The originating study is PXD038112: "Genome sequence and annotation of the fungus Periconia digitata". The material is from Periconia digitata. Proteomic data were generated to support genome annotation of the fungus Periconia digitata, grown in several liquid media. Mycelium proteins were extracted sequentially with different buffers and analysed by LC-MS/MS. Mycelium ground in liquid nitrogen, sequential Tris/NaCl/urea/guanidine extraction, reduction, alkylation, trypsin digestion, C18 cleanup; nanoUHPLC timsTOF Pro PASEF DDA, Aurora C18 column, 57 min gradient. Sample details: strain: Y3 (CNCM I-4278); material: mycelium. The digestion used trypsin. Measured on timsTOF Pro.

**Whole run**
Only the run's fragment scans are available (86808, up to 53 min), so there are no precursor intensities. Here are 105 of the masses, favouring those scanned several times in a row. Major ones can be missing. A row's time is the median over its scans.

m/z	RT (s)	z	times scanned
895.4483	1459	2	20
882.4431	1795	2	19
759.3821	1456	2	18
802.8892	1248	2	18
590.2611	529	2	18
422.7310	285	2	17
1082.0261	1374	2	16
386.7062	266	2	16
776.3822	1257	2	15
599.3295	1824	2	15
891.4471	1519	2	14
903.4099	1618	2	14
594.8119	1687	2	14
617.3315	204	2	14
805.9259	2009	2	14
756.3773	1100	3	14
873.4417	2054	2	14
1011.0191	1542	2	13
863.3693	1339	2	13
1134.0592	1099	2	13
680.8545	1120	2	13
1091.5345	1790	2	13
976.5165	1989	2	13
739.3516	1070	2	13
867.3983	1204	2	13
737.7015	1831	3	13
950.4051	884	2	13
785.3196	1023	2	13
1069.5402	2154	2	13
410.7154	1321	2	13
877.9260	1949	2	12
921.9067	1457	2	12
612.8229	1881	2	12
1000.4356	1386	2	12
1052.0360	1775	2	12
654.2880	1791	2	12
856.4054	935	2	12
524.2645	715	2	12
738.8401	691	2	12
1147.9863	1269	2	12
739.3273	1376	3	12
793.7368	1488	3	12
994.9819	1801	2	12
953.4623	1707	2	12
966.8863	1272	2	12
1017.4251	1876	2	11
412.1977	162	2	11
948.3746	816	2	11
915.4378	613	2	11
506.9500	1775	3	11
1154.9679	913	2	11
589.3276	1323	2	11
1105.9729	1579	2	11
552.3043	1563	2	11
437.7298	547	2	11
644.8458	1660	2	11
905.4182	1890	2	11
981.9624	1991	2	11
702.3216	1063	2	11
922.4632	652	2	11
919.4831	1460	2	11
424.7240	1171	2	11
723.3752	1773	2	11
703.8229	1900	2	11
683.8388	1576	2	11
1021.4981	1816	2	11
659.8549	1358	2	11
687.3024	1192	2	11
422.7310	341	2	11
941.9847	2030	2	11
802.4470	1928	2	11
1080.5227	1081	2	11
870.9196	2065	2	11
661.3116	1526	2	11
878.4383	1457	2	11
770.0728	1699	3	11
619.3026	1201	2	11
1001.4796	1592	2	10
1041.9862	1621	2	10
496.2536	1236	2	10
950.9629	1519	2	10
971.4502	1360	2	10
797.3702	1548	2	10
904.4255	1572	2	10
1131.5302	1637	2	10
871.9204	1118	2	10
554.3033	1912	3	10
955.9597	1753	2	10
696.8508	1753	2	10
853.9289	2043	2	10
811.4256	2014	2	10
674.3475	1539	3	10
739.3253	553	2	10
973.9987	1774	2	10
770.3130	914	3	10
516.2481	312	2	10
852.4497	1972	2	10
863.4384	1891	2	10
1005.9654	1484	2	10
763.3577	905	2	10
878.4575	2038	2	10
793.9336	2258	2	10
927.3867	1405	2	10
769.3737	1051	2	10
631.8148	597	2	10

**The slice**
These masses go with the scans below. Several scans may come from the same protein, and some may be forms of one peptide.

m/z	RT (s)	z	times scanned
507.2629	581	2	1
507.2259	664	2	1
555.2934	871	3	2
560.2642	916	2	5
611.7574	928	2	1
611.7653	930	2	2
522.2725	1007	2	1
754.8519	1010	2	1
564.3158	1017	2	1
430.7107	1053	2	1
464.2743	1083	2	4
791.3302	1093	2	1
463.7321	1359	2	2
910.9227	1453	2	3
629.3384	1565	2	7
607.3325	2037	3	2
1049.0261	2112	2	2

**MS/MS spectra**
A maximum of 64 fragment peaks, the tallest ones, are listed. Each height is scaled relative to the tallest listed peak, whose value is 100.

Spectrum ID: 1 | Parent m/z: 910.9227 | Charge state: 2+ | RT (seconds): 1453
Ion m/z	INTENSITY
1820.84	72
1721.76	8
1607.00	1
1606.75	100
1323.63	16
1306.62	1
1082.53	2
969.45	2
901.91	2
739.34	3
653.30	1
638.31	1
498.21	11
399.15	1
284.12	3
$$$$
Ions assigned: 284.12 int(PGE), 399.15 int(DPGE), 498.21 b5, 638.31 y5, 901.91 p-H2O++, 969.45 y8, 1082.53 y9, 1323.63 y12, 1606.75 y15, 1721.76 y16, 1820.84 p
Sequences that fit:
1. VDPGEPGSIETTYVDNK	90%
Protein: Succinylglutamate desuccinylase/Aspartoacylase catalytic domain-containing protein (PDIGIT_LOCUS9555, A0A9W4XPX7)

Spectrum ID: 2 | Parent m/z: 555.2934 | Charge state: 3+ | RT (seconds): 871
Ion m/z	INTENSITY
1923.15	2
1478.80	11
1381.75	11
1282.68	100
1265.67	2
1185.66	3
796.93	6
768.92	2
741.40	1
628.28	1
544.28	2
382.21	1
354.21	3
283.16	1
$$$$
Ions assigned: 354.21 a5, 382.21 b5, 796.93 y15++, 1265.67 y11-NH3, 1282.68 y11, 1381.75 y12, 1478.80 y13
Sequences that fit:
1. AGGPVPVTQSDRPNIR	90%
Protein: Uncharacterized protein (PDIGIT_LOCUS8847, A0A9W4UJD2)

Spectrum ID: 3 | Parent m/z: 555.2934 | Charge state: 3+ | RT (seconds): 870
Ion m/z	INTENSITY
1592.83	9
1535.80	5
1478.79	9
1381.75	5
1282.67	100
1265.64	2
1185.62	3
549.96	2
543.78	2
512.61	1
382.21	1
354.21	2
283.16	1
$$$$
The same precursor as scan 2 and at about the same time. Shared peaks include scan 2's b5, y11, y12 and y13.
Ions assigned: 354.21 a5, 382.21 b5, 512.61 y14+++, 543.78 y9++, 1185.62 y10, 1265.64 y11-NH3, 1282.67 y11, 1381.75 y12, 1478.79 y13, 1535.80 y14, 1592.83 y15
Sequences that fit:
1. AGGPVPVTQSDRPNIR	90%
Protein: Uncharacterized protein (PDIGIT_LOCUS8847, A0A9W4UJD2)

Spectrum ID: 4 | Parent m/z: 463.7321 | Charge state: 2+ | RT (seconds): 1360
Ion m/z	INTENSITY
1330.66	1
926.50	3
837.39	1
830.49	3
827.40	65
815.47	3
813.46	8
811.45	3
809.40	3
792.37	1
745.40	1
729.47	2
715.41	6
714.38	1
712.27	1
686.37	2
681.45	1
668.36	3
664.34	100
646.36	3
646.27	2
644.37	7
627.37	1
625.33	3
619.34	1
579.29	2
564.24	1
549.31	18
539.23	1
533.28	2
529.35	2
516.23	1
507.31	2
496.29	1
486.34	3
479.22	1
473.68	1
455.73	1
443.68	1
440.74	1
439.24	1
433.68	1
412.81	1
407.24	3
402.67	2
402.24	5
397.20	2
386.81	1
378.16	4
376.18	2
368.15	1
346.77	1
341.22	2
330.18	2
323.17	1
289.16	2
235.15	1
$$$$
Ions assigned: 235.15 a2, 289.16 y2, 378.16 b3, 402.24 y3, 549.31 y4, 664.34 y5, 809.40 y6-H2O, 827.40 y6
Sequences that fit:
1. VYDFINR	95%
Protein: Succinylglutamate desuccinylase/Aspartoacylase catalytic domain-containing protein (PDIGIT_LOCUS9555, A0A9W4XPX7)

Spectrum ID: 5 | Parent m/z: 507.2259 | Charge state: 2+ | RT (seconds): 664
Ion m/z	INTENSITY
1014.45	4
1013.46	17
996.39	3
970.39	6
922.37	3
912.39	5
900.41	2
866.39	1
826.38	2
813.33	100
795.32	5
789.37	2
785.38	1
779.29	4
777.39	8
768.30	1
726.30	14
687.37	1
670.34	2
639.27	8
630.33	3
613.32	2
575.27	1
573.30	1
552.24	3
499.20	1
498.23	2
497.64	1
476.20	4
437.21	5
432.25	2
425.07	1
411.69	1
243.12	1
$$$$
Ions assigned: 437.21 y3, 498.23 p-H2O++, 552.24 y4, 639.27 y5, 726.30 y6, 795.32 y7-H2O, 813.33 y7, 912.39 y8
Sequences that fit:
1. TVSSSDFDR	99%
Protein: Uncharacterized protein (PDIGIT_LOCUS8847, A0A9W4UJD2)

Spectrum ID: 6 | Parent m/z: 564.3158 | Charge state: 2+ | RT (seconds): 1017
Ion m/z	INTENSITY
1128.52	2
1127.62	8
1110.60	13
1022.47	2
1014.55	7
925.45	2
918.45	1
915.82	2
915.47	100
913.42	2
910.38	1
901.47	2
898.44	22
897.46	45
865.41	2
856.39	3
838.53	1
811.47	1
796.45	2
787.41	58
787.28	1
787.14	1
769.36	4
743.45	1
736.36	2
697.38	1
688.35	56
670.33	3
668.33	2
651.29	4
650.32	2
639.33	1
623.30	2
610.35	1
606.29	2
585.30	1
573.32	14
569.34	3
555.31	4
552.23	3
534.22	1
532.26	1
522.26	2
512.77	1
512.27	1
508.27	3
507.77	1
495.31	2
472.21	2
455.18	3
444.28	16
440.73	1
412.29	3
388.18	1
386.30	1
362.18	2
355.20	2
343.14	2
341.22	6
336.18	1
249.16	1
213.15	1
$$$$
Ions assigned: 213.15 b2, 341.22 b3, 444.28 y4, 507.77 y9++, 555.31 b5, 573.32 y5, 670.33 y6-H2O, 688.35 y6, 787.41 y7, 897.46 y8-H2O, 898.44 y8-NH3, 915.47 y8, 1014.55 y9, 1127.62 p
Sequences that fit:
1. LVQVDEPVTK	99%
Protein: Succinylglutamate desuccinylase/Aspartoacylase catalytic domain-containing protein (PDIGIT_LOCUS9555, A0A9W4XPX7)

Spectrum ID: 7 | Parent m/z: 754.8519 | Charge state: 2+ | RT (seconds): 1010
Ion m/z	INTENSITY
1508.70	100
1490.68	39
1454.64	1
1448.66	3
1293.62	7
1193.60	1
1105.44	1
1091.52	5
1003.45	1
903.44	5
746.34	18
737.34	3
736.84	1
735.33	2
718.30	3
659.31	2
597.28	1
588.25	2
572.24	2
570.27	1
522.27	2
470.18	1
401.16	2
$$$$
Ions assigned: 401.16 b4-NH3, 522.27 y4, 588.25 b6-H2O, 659.31 y5, 735.33 b7-H2O, 746.34 p-NH3++, 903.44 y7, 1091.52 y9, 1293.62 y11, 1508.70 p
Sequences that fit:
1. QSTTSTFPHAFER	90%
Protein: Uncharacterized protein (PDIGIT_LOCUS8847, A0A9W4UJD2)

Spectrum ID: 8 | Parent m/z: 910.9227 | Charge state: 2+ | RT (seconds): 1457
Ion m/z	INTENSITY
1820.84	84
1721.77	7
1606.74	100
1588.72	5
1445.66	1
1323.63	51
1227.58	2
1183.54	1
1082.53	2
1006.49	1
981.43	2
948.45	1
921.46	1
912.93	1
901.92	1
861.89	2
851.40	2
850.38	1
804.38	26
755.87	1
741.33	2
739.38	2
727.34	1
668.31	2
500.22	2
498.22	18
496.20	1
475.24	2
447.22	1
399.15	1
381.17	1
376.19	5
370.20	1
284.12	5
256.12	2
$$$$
Same precursor as scan 1 and at about the same time. Recurring here: scan 1's b5, y9, y12, y15 and y16.
Ions assigned: 381.17 int(PGEP), 399.15 int(DPGE), 475.24 y4, 498.22 b5, 901.92 p-H2O++, 981.43 b10, 1082.53 y9, 1183.54 b12, 1323.63 y12, 1445.66 b14, 1588.72 y15-H2O, 1606.74 y15, 1721.77 y16, 1820.84 p
Sequences that fit:
1. VDPGEPGSIETTYVDNK	90%
Protein: Succinylglutamate desuccinylase/Aspartoacylase catalytic domain-containing protein (PDIGIT_LOCUS9555, A0A9W4XPX7)

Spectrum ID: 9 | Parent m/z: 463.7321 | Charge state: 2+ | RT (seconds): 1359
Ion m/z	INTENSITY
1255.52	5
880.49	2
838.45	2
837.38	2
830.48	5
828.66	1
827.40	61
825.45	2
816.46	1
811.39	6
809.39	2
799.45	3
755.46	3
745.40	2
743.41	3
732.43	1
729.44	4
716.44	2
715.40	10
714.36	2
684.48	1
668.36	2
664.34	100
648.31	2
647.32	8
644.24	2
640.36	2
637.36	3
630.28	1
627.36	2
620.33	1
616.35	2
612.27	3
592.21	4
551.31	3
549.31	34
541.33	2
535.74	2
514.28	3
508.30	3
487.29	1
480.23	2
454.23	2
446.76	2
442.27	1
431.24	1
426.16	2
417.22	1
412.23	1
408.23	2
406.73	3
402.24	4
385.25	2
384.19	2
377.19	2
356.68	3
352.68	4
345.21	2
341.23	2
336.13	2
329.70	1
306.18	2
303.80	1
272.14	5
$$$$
Same precursor as scan 4 and at about the same time. Recurring here: that scan's y3, y4, y5 and y6.
Ions assigned: 272.14 y2-NH3, 402.24 y3, 549.31 y4, 647.32 y5-NH3, 664.34 y5, 809.39 y6-H2O, 827.40 y6
Sequences that fit:
1. VYDFINR	98%
Protein: Succinylglutamate desuccinylase/Aspartoacylase catalytic domain-containing protein (PDIGIT_LOCUS9555, A0A9W4XPX7)

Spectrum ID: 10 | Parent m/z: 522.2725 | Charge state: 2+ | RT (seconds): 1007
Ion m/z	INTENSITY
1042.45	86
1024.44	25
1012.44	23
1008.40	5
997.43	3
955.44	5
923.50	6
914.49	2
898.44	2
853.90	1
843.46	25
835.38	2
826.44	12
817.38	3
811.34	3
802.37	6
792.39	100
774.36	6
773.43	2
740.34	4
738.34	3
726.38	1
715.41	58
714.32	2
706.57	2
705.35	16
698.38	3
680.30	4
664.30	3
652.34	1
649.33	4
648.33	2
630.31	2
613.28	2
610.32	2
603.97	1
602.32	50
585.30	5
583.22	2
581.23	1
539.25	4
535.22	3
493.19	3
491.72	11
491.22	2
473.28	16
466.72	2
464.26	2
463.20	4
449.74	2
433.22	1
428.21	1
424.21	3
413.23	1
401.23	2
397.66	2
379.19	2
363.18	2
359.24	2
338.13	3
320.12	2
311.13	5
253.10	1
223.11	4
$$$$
Ions assigned: 311.13 b3-H2O, 359.24 y3, 413.23 y7-H2O++, 428.21 int(LENA), 473.28 y4, 585.30 y5-NH3, 602.32 y5, 698.38 y6-NH3, 715.41 y6, 738.34 b7-H2O, 826.44 y7-NH3, 843.46 y7, 914.49 y8
Sequences that fit:
1. EAQLENALR	99%
Protein: Uncharacterized protein (PDIGIT_LOCUS8847, A0A9W4UJD2)

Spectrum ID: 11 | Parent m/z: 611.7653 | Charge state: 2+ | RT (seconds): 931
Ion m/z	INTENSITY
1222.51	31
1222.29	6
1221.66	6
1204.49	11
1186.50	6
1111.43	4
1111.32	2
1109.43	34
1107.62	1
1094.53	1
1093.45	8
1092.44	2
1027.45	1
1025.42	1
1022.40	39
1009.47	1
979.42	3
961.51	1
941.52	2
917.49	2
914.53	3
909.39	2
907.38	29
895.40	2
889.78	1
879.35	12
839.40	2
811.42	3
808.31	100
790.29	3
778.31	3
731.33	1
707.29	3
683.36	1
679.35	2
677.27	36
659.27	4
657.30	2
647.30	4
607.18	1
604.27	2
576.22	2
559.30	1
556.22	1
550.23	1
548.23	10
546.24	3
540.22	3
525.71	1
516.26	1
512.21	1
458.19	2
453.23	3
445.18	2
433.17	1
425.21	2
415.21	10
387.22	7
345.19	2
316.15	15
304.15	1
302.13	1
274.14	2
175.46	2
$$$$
Ions assigned: 302.13 int(SDV), 316.15 b3, 387.22 a4, 415.21 b4, 445.18 y7-H2O++, 548.23 y4, 677.27 y5, 790.29 y6-H2O, 808.31 y6, 907.38 y7, 1022.40 y8, 1109.43 y9, 1222.51 p
Sequences that fit:
1. LSDVMEEDER	99%
Protein: Uncharacterized protein (PDIGIT_LOCUS8847, A0A9W4UJD2)

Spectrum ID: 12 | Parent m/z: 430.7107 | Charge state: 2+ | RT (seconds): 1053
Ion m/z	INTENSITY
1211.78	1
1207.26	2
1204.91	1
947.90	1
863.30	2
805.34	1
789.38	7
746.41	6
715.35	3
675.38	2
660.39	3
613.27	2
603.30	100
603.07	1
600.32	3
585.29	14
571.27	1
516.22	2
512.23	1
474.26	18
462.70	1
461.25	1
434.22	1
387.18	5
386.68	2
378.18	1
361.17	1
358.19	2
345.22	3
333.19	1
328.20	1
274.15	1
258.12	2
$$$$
Ions assigned: 258.12 b2, 328.20 y3-NH3, 345.22 y3, 386.68 y6-NH3++, 474.26 y4, 585.29 y5-H2O, 603.30 y5, 789.38 y6
Sequences that fit:
1. AWEELGR	90%
Protein: Uncharacterized protein (PDIGIT_LOCUS8847, A0A9W4UJD2)

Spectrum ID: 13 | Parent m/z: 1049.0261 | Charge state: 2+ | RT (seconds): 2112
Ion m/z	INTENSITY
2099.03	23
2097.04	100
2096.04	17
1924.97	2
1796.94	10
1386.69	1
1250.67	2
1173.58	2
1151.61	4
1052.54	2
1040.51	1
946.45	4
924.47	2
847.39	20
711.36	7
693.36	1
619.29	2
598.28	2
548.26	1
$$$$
Ions assigned: 548.26 y5, 598.28 b6, 619.29 y6, 693.36 b7-H2O, 711.36 b7, 847.39 y8, 924.47 b10, 946.45 y9, 1040.51 p-NH3++, 1052.54 b11, 1151.61 b12, 1173.58 y11, 1250.67 b13, 1386.69 y14, 1796.94 y18, 1924.97 y19, 2097.04 p
Sequences that fit:
1. DGQPTVIGGVQVVPMAQGMGR	99%
Protein: Uncharacterized protein (PDIGIT_LOCUS8847, A0A9W4UJD2)

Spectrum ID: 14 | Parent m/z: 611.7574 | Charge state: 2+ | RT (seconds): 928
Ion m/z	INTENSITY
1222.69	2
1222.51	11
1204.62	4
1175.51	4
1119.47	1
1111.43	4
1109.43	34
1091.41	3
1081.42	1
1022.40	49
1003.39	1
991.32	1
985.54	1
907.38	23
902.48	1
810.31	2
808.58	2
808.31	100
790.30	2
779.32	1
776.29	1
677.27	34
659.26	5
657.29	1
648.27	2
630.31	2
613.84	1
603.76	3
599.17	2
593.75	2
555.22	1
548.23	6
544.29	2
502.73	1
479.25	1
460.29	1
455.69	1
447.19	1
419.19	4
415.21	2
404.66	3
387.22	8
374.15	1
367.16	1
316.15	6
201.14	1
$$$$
The same precursor as scan 11 and at about the same time. Recurring here: scan 11's b3, b4, y4, y5, y6, y7, y8 and y9.
Ions assigned: 316.15 b3, 387.22 a4, 404.66 y6++, 415.21 b4, 419.19 y3, 548.23 y4, 555.22 y9++, 657.29 b6-H2O, 659.26 y5-H2O, 677.27 y5, 790.30 y6-H2O, 808.31 y6, 907.38 y7, 1022.40 y8, 1091.41 y9-H2O, 1109.43 y9, 1222.51 p
Sequences that fit:
1. LSDVMEEDER	99%
Protein: Uncharacterized protein (PDIGIT_LOCUS8847, A0A9W4UJD2)

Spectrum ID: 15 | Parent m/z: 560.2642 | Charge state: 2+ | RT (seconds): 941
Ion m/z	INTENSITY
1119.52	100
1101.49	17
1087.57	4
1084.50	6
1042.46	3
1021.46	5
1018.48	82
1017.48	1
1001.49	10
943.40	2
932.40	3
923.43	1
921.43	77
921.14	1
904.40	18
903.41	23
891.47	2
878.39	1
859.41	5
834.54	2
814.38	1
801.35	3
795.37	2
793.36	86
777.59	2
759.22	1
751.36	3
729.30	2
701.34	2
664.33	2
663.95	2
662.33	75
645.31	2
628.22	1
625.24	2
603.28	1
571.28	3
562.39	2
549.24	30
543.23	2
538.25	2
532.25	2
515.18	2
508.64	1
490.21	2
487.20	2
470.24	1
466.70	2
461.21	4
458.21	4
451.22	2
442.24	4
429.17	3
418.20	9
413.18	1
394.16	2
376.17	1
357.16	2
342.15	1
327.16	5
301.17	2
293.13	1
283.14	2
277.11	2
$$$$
Ions assigned: 327.16 b3, 357.16 int(PQM), 418.20 y3, 458.21 b4, 461.21 y7++, 549.24 y4, 571.28 b5, 662.33 y5, 793.36 y6, 903.41 y7-H2O, 904.40 y7-NH3, 921.43 y7, 1018.48 y8, 1119.52 p
Sequences that fit:
1. TPQMIMNER	99%
Protein: Uncharacterized protein (PDIGIT_LOCUS8847, A0A9W4UJD2)

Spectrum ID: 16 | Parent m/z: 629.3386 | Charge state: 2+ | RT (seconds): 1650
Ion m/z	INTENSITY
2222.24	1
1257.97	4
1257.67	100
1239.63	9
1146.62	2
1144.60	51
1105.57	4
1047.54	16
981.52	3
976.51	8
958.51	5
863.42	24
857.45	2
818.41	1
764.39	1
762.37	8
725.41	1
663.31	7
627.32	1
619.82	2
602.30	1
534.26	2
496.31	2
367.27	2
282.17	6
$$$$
Ions assigned: 282.17 b3, 496.31 b5, 534.26 y5, 663.31 y6, 762.37 y7, 863.42 y8, 976.51 y9, 1047.54 y10, 1144.60 y11, 1257.67 p
Sequences that fit:
1. IPAITVEMGQAK	99%
Protein: Succinylglutamate desuccinylase/Aspartoacylase catalytic domain-containing protein (PDIGIT_LOCUS9555, A0A9W4XPX7)

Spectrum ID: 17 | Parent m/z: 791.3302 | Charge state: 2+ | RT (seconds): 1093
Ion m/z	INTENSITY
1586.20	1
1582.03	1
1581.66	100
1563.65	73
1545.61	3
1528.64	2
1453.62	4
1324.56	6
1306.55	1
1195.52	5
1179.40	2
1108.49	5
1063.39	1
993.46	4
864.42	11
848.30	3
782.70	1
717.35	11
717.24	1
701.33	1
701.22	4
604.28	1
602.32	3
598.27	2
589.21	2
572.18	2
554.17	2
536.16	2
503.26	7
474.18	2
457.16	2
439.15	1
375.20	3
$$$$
Ions assigned: 375.20 y3, 457.16 b4-NH3, 474.18 b4, 503.26 y4, 572.18 b5-NH3, 589.21 b5, 598.27 y10++, 602.32 y5, 701.22 b6-NH3, 717.35 y6, 848.30 b7-NH3, 864.42 y7, 993.46 y8, 1108.49 y9, 1195.52 y10, 1306.55 y11-H2O, 1324.56 y11, 1453.62 y12, 1581.66 p
Sequences that fit:
1. QEESDEFDVQEAR	99%
Protein: Uncharacterized protein (PDIGIT_LOCUS8847, A0A9W4UJD2)

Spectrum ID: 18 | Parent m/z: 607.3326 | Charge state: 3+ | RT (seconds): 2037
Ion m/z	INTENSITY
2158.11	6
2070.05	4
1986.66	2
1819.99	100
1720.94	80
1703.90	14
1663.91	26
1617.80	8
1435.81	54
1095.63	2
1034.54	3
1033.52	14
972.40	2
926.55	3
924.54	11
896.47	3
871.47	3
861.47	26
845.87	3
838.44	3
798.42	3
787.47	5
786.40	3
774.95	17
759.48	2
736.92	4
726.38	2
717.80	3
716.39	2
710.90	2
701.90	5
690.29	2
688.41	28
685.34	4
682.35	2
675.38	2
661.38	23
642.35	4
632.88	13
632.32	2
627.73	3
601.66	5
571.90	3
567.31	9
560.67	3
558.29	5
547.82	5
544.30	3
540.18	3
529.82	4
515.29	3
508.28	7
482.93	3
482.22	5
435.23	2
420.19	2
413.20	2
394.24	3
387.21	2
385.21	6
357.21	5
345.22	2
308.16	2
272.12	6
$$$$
Ions assigned: 272.12 b3, 345.22 y3, 385.21 b4, 394.24 y7++, 482.22 b5-NH3, 508.28 b11-H2O++, 547.82 y10++, 558.29 b12-NH3++, 601.66 p-NH3+++, 632.88 y12++, 661.38 y13++, 688.41 y6, 726.38 b8, 774.95 y15++, 787.47 y7, 896.47 b10, 924.54 y8, 1033.52 b11, 1435.81 y14, 1663.91 y16, 1703.90 y17-NH3, 1720.94 y17, 1819.99 p
Sequences that fit:
1. VGDLNGGLAVHVPVFVAR	99%
Protein: Succinylglutamate desuccinylase/Aspartoacylase catalytic domain-containing protein (PDIGIT_LOCUS9555, A0A9W4XPX7)

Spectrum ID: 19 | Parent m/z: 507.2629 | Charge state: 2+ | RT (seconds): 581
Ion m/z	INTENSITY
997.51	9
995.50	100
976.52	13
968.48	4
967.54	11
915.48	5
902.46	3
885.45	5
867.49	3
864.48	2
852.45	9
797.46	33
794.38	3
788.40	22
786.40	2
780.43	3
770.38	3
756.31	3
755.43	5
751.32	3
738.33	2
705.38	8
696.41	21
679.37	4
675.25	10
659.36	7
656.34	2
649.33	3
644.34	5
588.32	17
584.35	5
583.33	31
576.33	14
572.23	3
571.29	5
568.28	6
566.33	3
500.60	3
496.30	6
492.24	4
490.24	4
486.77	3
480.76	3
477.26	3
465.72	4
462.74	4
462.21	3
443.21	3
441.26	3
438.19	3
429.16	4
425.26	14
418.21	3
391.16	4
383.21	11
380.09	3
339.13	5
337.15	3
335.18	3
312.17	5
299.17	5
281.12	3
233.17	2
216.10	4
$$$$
Ions assigned: 312.17 y2, 337.15 b3-H2O, 425.26 y3, 571.29 y4-NH3, 572.23 b5-NH3, 588.32 y4, 659.36 y5, 770.38 y6-H2O, 788.40 y6, 885.45 y7
Sequences that fit:
1. QPEAYLHR	98%
Protein: Uncharacterized protein (PDIGIT_LOCUS8847, A0A9W4UJD2)
Likely also present: NTTISIAHR, charge 2, m/z 506.77; its peaks: 216.10 b2, 383.21 y3, 496.30 y4, 583.33 y5, 696.41 y6, 797.46 y7

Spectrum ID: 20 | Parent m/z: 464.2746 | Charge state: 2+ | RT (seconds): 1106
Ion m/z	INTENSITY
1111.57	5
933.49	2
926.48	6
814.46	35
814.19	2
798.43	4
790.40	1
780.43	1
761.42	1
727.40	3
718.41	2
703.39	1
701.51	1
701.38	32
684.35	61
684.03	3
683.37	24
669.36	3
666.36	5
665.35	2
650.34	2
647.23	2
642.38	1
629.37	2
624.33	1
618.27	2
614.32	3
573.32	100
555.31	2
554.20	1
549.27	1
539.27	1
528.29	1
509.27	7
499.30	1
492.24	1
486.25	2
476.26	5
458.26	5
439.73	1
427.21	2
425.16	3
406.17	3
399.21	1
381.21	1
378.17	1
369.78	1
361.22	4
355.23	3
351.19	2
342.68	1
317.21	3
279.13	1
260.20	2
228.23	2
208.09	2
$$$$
Ions assigned: 260.20 y2, 342.68 y6-NH3++, 351.19 y6++, 355.23 b3, 399.21 y7-NH3++, 458.26 y4-H2O, 476.26 y4, 555.31 y5-H2O, 573.32 y5, 650.34 b6-H2O, 683.37 y6-H2O, 684.35 y6-NH3, 701.38 y6, 814.46 y7
Sequences that fit:
1. LLQPDTLK	99%
Protein: Succinylglutamate desuccinylase/Aspartoacylase catalytic domain-containing protein (PDIGIT_LOCUS9555, A0A9W4XPX7)

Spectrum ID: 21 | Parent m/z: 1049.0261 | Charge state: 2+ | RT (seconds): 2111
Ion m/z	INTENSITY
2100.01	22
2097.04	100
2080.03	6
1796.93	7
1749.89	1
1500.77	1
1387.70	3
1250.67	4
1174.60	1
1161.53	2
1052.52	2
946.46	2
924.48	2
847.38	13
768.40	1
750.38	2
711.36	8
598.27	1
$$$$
The same precursor as scan 13 and at about the same time. The peaks in common include scan 13's b7, b10, b11, b13, y8, y9 and y18.
Ions assigned: 598.27 b6, 711.36 b7, 750.38 b8-H2O, 768.40 b8, 847.38 y8, 924.48 b10, 946.46 y9, 1052.52 b11, 1250.67 b13, 1796.93 y18, 2097.04 p
Sequences that fit:
1. DGQPTVIGGVQVVPMAQGMGR	90%
Protein: Uncharacterized protein (PDIGIT_LOCUS8847, A0A9W4UJD2)

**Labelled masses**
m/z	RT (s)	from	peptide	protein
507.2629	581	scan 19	QPEAYLHR	Uncharacterized protein (A0A9W4UJD2)
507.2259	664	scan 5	TVSSSDFDR	Uncharacterized protein (A0A9W4UJD2)
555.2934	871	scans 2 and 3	AGGPVPVTQSDRPNIR	Uncharacterized protein (A0A9W4UJD2)
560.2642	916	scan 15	TPQMIMNER	Uncharacterized protein (A0A9W4UJD2)
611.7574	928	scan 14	LSDVMEEDER	Uncharacterized protein (A0A9W4UJD2)
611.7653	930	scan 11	LSDVMEEDER	Uncharacterized protein (A0A9W4UJD2)
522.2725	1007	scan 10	EAQLENALR	Uncharacterized protein (A0A9W4UJD2)
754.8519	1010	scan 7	QSTTSTFPHAFER	Uncharacterized protein (A0A9W4UJD2)
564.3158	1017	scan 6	LVQVDEPVTK	Succinylglutamate desuccinylase/Aspartoacylase catalytic domain-containing protein (A0A9W4XPX7)
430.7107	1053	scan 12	AWEELGR	Uncharacterized protein (A0A9W4UJD2)
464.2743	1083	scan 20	LLQPDTLK	Succinylglutamate desuccinylase/Aspartoacylase catalytic domain-containing protein (A0A9W4XPX7)
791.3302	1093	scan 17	QEESDEFDVQEAR	Uncharacterized protein (A0A9W4UJD2)
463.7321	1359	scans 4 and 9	VYDFINR	Succinylglutamate desuccinylase/Aspartoacylase catalytic domain-containing protein (A0A9W4XPX7)
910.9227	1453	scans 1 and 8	VDPGEPGSIETTYVDNK	Succinylglutamate desuccinylase/Aspartoacylase catalytic domain-containing protein (A0A9W4XPX7)
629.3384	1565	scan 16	IPAITVEMGQAK	Succinylglutamate desuccinylase/Aspartoacylase catalytic domain-containing protein (A0A9W4XPX7)
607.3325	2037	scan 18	VGDLNGGLAVHVPVFVAR	Succinylglutamate desuccinylase/Aspartoacylase catalytic domain-containing protein (A0A9W4XPX7)
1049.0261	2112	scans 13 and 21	DGQPTVIGGVQVVPMAQGMGR	Uncharacterized protein (A0A9W4UJD2)

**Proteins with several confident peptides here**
- Scans 1, 4, 6, 8, 9, 16, 18 and 20: 6 peptides of Succinylglutamate desuccinylase/Aspartoacylase catalytic domain-containing protein (PDIGIT_LOCUS9555, A0A9W4XPX7). These scans cover residues 54-71, 216-252, 262-268 and 311-320 of its 379 residues.
- Scans 2, 3, 5, 7, 10, 11, 12, 13, 14, 15, 17, 19 and 21: 10 peptides of Uncharacterized protein (PDIGIT_LOCUS8847, A0A9W4UJD2). These scans cover residues 388-412, 588-600, 685-693, 700-708, 737-743, 757-777, 898-905, 957-969 and 1030-1039 of its 1055 residues.